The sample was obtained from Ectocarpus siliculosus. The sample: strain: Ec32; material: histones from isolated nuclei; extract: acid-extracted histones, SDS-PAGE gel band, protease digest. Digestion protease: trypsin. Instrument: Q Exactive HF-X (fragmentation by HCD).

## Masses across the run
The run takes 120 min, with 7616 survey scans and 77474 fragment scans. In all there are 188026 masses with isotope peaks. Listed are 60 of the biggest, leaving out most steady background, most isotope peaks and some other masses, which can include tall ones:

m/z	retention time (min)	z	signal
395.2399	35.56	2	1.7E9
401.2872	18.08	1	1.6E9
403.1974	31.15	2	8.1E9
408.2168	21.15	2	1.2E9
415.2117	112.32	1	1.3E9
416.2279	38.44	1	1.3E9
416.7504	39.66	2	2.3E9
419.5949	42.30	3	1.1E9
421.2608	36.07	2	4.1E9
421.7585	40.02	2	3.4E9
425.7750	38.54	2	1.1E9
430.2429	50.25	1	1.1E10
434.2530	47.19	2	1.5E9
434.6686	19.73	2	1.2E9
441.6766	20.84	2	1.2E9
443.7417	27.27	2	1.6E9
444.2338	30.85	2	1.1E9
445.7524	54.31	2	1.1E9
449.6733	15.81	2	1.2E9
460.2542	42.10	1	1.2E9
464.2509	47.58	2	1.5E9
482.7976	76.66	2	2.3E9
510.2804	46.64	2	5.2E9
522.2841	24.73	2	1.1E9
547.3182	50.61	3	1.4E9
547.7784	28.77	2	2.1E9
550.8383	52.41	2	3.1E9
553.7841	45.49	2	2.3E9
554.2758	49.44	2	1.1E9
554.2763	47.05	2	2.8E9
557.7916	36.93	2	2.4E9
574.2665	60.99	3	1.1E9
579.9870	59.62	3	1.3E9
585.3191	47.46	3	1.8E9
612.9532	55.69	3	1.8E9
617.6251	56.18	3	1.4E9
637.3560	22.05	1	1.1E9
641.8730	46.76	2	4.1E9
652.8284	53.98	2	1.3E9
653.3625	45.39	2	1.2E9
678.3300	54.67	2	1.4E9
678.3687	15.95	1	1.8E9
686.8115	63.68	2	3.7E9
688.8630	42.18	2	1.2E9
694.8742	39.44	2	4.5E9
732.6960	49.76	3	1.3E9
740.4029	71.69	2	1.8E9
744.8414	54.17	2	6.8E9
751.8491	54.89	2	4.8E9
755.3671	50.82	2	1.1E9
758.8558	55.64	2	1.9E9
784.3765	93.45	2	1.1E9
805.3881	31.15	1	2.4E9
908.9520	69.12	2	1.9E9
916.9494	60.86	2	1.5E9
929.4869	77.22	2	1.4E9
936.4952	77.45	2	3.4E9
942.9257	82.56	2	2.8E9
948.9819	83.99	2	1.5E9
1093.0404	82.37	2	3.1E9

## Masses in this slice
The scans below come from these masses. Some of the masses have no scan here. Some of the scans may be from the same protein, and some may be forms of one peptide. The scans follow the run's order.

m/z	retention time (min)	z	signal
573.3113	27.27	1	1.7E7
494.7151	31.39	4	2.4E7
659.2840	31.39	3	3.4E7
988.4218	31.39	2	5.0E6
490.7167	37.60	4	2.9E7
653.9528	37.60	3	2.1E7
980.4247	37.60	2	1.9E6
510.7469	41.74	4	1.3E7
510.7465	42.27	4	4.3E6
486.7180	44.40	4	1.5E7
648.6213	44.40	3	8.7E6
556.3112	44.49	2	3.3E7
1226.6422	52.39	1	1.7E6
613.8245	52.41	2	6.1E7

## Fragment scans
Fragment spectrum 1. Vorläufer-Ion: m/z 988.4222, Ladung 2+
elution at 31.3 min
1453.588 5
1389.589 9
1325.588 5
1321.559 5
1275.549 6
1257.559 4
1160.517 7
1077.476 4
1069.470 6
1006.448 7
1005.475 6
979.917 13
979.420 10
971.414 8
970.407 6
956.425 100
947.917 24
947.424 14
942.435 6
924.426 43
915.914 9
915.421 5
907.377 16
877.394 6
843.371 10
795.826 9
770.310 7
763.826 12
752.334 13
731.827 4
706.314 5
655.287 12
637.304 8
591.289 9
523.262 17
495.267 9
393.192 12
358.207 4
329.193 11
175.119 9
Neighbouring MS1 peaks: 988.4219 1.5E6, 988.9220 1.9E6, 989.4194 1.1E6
Hits:
* ASGGLHNDM(ox)AVHDFDM(ox)AR (0.99)
Ions assigned: {"y_1": 175.119, "y_3": 393.192, "y_5": 655.287, "y_6": 770.310, "y_7": 907.377, "y_8": 1006.448, "y_9": 1077.476, "y_12": 1453.588, "y_13^2": 795.826, "b_6": 523.262, "b_7": 637.304, "b_8": 752.334, "b_10": 970.407, "b_11": 1069.470, "b_13": 1321.559, "y_3-CH4SO": 329.193, "y_5-CH4SO": 591.289, "y_6-CH4SO": 706.314, "y_10-CH4SO": 1160.517, "y_11-CH4SO": 1275.549, "y_12-CH4SO": 1389.589, "y_13-CH4SO^2": 763.826, "y_14-H2O^2": 843.371, "b_11-CH4SO": 1005.475, "b_13-CH4SO": 1257.559, "a_6": 495.267, "prec-CH4SO^2": 956.425, "prec-H2O^2": 979.420, "prec-NH3^2": 979.917, "b_10 13C": 971.414}

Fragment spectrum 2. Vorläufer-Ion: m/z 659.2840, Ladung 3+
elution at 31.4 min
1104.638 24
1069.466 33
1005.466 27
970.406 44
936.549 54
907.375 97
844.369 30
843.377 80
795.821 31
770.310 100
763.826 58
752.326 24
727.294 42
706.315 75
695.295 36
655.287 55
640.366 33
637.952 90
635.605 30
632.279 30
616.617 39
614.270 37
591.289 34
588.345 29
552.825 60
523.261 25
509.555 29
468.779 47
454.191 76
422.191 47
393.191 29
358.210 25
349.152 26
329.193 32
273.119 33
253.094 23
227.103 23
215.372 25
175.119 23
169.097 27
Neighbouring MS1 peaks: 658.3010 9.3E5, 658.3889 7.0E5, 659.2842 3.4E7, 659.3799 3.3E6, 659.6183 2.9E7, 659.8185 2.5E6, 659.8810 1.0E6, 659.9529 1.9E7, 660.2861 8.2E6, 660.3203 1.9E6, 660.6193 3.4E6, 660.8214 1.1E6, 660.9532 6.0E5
The same neutral mass as scan 1, in a different charge state and at about the same time. The peaks in common include that scan's b_10, b_11, y_1, y_3, y_5, y_6, y_7 and y_13^2.
Hits:
* ASGGLHNDM(ox)AVHDFDM(ox)AR (0.99)
Ions assigned: {"y_1": 175.119, "y_3": 393.191, "y_5": 655.287, "y_6": 770.310, "y_7": 907.375, "y_7^2": 454.191, "y_12^2": 727.294, "y_13^2": 795.821, "y_17^3": 635.605, "b_4": 273.119, "b_6": 523.261, "b_8": 752.326, "b_10": 970.406, "b_11": 1069.466, "y_3-CH4SO": 329.193, "y_5-CH4SO": 591.289, "y_6-CH4SO": 706.315, "y_7-CH4SO": 843.377, "y_7-CH4SO^2": 422.191, "y_12-CH4SO^2": 695.295, "y_13-CH4SO^2": 763.826, "b_11-CH4SO": 1005.466, "prec-CH4SO^3": 637.952, "internal-HD": 253.094}

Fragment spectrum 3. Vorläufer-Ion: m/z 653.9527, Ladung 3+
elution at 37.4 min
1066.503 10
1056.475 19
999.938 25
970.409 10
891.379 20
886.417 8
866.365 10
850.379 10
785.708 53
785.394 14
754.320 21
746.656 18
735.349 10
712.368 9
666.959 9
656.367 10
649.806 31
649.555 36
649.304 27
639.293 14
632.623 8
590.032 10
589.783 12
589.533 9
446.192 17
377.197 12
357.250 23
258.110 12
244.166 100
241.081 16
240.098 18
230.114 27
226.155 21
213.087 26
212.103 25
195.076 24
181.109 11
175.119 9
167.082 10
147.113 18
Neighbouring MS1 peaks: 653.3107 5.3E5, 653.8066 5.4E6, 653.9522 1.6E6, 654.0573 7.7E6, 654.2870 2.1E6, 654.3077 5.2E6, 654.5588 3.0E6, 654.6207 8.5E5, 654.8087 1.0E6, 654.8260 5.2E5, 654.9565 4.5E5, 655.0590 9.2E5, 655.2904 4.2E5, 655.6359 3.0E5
Relative to scan 1, this peptide measures about 15.99 Da lighter. Recurring here: scan 1's b_10 and y_1. Shifted by that mass: that scan's y_3 to 377.197, y_5 to 639.293, y_6 to 754.320, y_7 to 891.379.
Hits:
* ASGGLHNDM(ox)AVHDFDMAR (0.90)
Ions assigned: {"y_1": 175.119, "y_3": 377.197, "y_5": 639.293, "y_6": 754.320, "y_7": 891.379, "y_7^2": 446.192, "b_10": 970.409, "prec-CH4SO^3": 632.623}

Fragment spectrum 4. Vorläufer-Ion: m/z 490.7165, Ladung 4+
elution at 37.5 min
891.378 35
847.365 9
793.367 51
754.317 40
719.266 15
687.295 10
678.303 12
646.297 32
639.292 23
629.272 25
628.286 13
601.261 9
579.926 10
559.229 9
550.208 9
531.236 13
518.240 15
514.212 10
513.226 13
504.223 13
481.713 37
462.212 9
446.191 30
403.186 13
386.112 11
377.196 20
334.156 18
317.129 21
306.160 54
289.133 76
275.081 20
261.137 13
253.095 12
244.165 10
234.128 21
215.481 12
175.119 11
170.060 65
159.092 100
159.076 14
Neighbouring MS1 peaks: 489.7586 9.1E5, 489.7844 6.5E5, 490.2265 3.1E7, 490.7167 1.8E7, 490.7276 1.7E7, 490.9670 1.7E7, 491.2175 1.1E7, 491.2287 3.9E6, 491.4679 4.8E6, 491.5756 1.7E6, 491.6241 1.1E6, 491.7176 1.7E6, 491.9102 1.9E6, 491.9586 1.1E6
The same neutral mass as scan 3, in a different charge state and at about the same time. Shared peaks include that scan's y_1, y_3, y_5, y_6, y_7 and y_7^2.
Hits:
* ASGGLHNDM(ox)AVHDFDMAR (0.90)
Ions assigned: {"y_1": 175.119, "y_3": 377.196, "y_5": 639.292, "y_6": 754.317, "y_7": 891.378, "y_7^2": 446.191, "y_16^3": 601.261, "b_2": 159.076}

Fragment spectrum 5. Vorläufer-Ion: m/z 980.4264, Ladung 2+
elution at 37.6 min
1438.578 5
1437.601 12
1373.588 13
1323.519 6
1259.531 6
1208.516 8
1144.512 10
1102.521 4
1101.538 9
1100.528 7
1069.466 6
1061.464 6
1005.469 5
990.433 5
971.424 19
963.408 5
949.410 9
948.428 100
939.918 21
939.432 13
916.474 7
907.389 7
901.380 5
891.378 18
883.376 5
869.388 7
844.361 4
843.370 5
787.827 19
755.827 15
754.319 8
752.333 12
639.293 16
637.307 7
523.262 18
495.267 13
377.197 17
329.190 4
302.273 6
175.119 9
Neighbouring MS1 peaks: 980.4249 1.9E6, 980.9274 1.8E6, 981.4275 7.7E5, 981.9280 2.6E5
Same neutral mass as scan 4, at another charge and at about the same time. The peaks in common include scan 4's y_1, y_3, y_5, y_6 and y_7.
Hits:
* ASGGLHNDM(ox)AVHDFDMAR (0.99)
Ions assigned: {"y_1": 175.119, "y_3": 377.197, "y_5": 639.293, "y_6": 754.319, "y_7": 891.378, "y_8": 990.433, "y_10": 1208.516, "y_12": 1437.601, "y_13^2": 787.827, "y_14^2": 844.361, "y_16^2": 901.380, "b_6": 523.262, "b_7": 637.307, "b_8": 752.333, "b_11": 1069.466, "y_10-CH4SO": 1144.512, "y_12-CH4SO": 1373.588, "y_13-CH4SO^2": 755.827, "y_16-CH4SO^2": 869.388, "b_11-CH4SO": 1005.469, "a_6": 495.267, "prec-CH4SO^2": 948.428, "prec-H2O^2": 971.424}

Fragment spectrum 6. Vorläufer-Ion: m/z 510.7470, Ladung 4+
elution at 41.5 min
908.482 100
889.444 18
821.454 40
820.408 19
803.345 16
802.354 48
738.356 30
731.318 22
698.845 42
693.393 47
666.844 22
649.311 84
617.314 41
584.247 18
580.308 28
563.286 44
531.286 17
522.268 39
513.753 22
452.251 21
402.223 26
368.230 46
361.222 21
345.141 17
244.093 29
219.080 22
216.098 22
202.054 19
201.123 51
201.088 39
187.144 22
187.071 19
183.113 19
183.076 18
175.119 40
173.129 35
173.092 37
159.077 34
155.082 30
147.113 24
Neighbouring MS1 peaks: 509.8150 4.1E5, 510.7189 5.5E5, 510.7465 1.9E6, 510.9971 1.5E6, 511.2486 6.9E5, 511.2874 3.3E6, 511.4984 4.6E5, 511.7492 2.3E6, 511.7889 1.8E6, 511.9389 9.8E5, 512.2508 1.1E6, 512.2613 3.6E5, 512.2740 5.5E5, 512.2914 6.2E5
Hits:
* EAVTGGEVGDVHMM(ox)HIVSR (0.50)
* EAVTGGEVGDVHM(ox)MHIVSR (0.35)
Localization is not certain.
Ions assigned under the best match: {"y_1": 175.119, "y_3": 361.222, "y_7": 889.444, "y_8^2": 513.753, "y_9^2": 563.286, "y_11^2": 649.311, "y_12^2": 698.845, "b_2": 201.088, "y_9-CH4SO^2": 531.286, "y_11-CH4SO^2": 617.314, "y_12-CH4SO^2": 666.844, "b_2-H2O": 183.076, "a_2": 173.092, "internal-TGG": 216.098, "internal-GGE": 244.093, "internal-TGGE": 345.141}

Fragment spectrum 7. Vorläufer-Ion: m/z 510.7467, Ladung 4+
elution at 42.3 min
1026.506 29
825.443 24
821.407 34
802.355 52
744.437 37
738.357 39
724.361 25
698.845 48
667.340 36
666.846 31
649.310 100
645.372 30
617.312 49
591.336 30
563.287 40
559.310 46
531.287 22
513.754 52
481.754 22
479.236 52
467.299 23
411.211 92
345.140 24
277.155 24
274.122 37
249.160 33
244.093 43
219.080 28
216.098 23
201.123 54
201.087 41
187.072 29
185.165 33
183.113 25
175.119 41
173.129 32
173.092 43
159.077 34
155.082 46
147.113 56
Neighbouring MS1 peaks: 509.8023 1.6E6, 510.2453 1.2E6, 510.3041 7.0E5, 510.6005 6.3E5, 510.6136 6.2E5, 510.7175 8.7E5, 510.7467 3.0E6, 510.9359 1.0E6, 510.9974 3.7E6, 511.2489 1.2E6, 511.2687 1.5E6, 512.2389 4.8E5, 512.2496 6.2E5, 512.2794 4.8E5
Hits:
* EAVTGGEVGDVHMM(ox)HIVSR (0.60)
* EAVTGGEVGDVHM(ox)MHIVSR (0.30)
Localization is not certain.
Ions assigned under the best match: {"y_1": 175.119, "y_8": 1026.506, "y_8^2": 513.754, "y_9^2": 563.287, "y_11^2": 649.310, "y_12^2": 698.845, "b_2": 201.087, "y_7-CH4SO": 825.443, "y_8-CH4SO^2": 481.754, "y_9-CH4SO^2": 531.287, "y_11-CH4SO^2": 617.312, "y_12-CH4SO^2": 666.846, "a_2": 173.092, "internal-TGG": 216.098, "internal-GGE": 244.093, "internal-TGGE": 345.140}

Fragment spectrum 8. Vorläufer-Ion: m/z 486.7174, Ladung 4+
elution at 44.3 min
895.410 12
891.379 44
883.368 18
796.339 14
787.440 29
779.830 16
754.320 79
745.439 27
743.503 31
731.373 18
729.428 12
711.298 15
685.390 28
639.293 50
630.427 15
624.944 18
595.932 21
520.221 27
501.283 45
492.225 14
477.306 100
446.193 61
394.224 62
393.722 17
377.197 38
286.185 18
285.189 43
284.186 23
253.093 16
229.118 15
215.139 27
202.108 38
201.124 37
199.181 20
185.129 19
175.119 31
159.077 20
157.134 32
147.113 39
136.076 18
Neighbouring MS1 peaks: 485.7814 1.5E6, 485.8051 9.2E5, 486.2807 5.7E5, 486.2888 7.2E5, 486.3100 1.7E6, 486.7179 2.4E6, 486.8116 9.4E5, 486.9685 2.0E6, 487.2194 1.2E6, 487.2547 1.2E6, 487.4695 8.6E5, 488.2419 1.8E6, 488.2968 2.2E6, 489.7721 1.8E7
Against scan 3, this peptide measures about 16.00 Da lighter. Shared peaks include scan 3's y_1, y_3, y_5, y_6, y_7 and y_7^2.
Hits:
* ASGGLHNDMAVHDFDMAR (0.99)
Ions assigned: {"y_1": 175.119, "y_3": 377.197, "y_4": 492.225, "y_5": 639.293, "y_6": 754.320, "y_7": 891.379, "y_7^2": 446.193, "y_12^2": 711.298, "y_13^2": 779.830, "y_13^3": 520.221, "y_16^3": 595.932, "y_17^3": 624.944, "b_2": 159.077, "b_9": 883.368}

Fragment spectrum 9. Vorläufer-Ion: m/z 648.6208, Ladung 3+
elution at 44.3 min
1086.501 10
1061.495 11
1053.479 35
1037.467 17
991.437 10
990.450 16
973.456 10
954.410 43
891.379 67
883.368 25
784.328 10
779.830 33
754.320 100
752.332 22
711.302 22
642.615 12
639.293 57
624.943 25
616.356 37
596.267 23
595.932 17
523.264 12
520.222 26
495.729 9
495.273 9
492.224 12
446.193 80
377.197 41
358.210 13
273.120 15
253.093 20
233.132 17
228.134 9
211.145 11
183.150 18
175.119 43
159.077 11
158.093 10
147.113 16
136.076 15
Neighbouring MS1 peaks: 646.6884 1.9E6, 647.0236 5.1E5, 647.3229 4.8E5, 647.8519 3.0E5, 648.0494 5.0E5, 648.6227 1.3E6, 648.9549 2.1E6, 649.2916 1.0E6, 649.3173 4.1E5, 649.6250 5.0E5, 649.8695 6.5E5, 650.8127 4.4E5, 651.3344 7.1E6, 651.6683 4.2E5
Same neutral mass as scan 8, in a different charge state and at about the same time. Recurring here: scan 8's y_5, y_6, y_7, y_7^2, y_12^2, y_13^2, y_16^3 and y_17^3.
Hits:
* ASGGLHNDMAVHDFDMAR (0.99)
Ions assigned: {"y_1": 175.119, "y_3": 377.197, "y_4": 492.224, "y_5": 639.293, "y_6": 754.320, "y_7": 891.379, "y_7^2": 446.193, "y_8": 990.450, "y_8^2": 495.729, "y_9": 1061.495, "y_12^2": 711.302, "y_13^2": 779.830, "y_16^3": 595.932, "y_17^3": 624.943, "b_2": 159.077, "b_4": 273.120, "b_6": 523.264, "b_8": 752.332, "b_9": 883.368, "b_10": 954.410, "b_11": 1053.479, "b_15^2": 784.328, "y_1-NH3": 158.093, "prec-H2O^3": 642.615, "internal-GGL": 228.134, "internal-HD": 253.093, "y_16^3 13C": 596.267}

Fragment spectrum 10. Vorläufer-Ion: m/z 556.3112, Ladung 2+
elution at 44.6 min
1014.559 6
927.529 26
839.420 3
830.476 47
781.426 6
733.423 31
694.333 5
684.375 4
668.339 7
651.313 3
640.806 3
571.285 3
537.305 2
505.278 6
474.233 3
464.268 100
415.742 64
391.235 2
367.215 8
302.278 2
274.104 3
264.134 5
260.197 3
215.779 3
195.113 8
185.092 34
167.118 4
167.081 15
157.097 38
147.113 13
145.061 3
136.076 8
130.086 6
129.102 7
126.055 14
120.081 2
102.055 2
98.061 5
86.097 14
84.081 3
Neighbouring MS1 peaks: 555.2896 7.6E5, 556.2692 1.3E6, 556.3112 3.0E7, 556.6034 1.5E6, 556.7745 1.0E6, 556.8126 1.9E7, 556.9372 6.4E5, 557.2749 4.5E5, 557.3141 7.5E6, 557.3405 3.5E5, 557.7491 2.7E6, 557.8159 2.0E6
Hits:
* PSPPPVNYIK (0.99)
Ions assigned: {"y_1": 147.113, "y_2": 260.197, "y_4": 537.305, "y_6": 733.423, "y_6^2": 367.215, "y_7": 830.476, "y_7^2": 415.742, "y_8": 927.529, "y_8^2": 464.268, "y_9": 1014.559, "b_2": 185.092, "y_1-H2O": 129.102, "y_1-NH3": 130.086, "b_2-H2O": 167.081, "b_3-H2O": 264.134, "a_2": 157.097, "internal-PP-CO": 167.118, "internal-PP": 195.113, "internal-PPPV": 391.235, "internal-PVNY": 474.233, "internal-PPPVN": 505.278, "internal-PPVNY": 571.285, "internal-PPPVNY": 668.339, "internal-PPVNYI": 684.375, "imm. K-NH3": 84.081, "imm. L/I": 86.097, "imm. Y": 136.076}

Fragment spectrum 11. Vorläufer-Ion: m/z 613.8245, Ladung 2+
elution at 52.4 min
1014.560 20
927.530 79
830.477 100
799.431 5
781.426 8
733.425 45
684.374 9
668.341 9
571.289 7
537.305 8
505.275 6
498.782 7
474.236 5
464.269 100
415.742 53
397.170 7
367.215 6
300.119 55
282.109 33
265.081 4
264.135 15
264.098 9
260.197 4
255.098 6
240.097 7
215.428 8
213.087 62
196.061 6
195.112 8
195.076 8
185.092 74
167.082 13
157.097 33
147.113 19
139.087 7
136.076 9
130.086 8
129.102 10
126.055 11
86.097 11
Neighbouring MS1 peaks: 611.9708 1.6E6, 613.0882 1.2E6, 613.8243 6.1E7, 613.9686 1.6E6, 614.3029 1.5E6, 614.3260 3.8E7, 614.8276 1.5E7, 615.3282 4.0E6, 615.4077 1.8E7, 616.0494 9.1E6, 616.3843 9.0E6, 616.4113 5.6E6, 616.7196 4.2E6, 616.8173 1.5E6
Against scan 10, the neutral mass is about 115.03 Da heavier. Shared peaks include scan 10's y_4, y_6, y_6^2, y_7, y_7^2, y_8, y_8^2 and y_9. Moved by the same mass: scan 10's b_2 to 300.119 (b_3 here).
Hits:
* DPSPPPVNYIK (0.99)
Ions assigned: {"y_1": 147.113, "y_2": 260.197, "y_4": 537.305, "y_6": 733.425, "y_6^2": 367.215, "y_7": 830.477, "y_7^2": 415.742, "y_8": 927.530, "y_8^2": 464.269, "y_9": 1014.560, "b_2": 213.087, "b_3": 300.119, "b_4": 397.170, "y_1-H2O": 129.102, "y_1-NH3": 130.086, "y_9-H2O^2": 498.782, "b_2-H2O": 195.076, "b_3-H2O": 282.109, "a_2": 185.092, "internal-PP": 195.112, "internal-PVNY": 474.236, "internal-PPPVN": 505.275, "internal-PPVNY": 571.289, "internal-PPPVNY": 668.341, "internal-PPVNYI": 684.374, "imm. L/I": 86.097, "imm. Y": 136.076}

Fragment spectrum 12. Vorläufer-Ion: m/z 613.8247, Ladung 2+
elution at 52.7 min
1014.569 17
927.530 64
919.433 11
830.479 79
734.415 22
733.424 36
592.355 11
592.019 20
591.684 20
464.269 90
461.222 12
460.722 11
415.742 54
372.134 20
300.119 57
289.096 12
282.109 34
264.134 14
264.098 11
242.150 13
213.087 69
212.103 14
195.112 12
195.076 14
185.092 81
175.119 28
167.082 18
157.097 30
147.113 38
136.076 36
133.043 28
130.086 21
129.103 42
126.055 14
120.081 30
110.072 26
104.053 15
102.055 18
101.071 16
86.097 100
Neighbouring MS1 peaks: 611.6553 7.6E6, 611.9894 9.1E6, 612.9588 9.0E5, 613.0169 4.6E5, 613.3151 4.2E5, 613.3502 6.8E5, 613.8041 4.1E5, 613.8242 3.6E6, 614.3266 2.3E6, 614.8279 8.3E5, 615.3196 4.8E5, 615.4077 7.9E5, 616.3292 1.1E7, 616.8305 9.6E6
The same precursor as scan 11 and at about the same time. Shared peaks include scan 11's b_3, y_1, y_6, y_7, y_7^2, y_8, y_8^2 and y_9.
Hits:
* DPSPPPVNYIK (0.99)
Ions assigned: {"y_1": 147.113, "y_6": 733.424, "y_7": 830.479, "y_7^2": 415.742, "y_8": 927.530, "y_8^2": 464.269, "y_9": 1014.569, "b_2": 213.087, "b_3": 300.119, "y_1-H2O": 129.103, "y_1-NH3": 130.086, "b_2-H2O": 195.076, "b_3-H2O": 282.109, "a_2": 185.092, "internal-PP": 195.112, "imm. L/I": 86.097, "imm. Y": 136.076}

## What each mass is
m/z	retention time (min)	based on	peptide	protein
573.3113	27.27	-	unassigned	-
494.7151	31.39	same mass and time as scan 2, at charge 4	ASGGLHNDM(ox)AVHDFDM(ox)AR	Inositol 2-dehydrogenase (D8LIK6)
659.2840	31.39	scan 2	ASGGLHNDM(ox)AVHDFDM(ox)AR	Inositol 2-dehydrogenase (D8LIK6)
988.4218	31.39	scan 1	ASGGLHNDM(ox)AVHDFDM(ox)AR	Inositol 2-dehydrogenase (D8LIK6)
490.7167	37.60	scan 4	ASGGLHNDM(ox)AVHDFDMAR	Inositol 2-dehydrogenase (D8LIK6)
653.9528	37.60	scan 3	ASGGLHNDM(ox)AVHDFDMAR	Inositol 2-dehydrogenase (D8LIK6)
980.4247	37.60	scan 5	ASGGLHNDM(ox)AVHDFDMAR	Inositol 2-dehydrogenase (D8LIK6)
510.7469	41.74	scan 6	EAVTGGEVGDVHMM(ox)HIVSR (site uncertain)	Inositol 2-dehydrogenase (D8LIK6)
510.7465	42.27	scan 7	EAVTGGEVGDVHMM(ox)HIVSR (site uncertain)	Inositol 2-dehydrogenase (D8LIK6)
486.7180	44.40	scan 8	ASGGLHNDMAVHDFDMAR	Inositol 2-dehydrogenase (D8LIK6)
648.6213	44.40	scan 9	ASGGLHNDMAVHDFDMAR	Inositol 2-dehydrogenase (D8LIK6)
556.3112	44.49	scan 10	PSPPPVNYIK	Inositol 2-dehydrogenase (D8LIK6)
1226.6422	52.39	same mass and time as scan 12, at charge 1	DPSPPPVNYIK	Inositol 2-dehydrogenase (D8LIK6)
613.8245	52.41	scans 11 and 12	DPSPPPVNYIK	Inositol 2-dehydrogenase (D8LIK6)

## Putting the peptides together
- Scans 1, 2, 3, 4, 5, 6, 7, 8, 9, 10, 11 and 12: 4 peptides of Inositol 2-dehydrogenase (Esi_0022_0162, D8LIK6). These scans cover residues 137-184 of its 337 residues.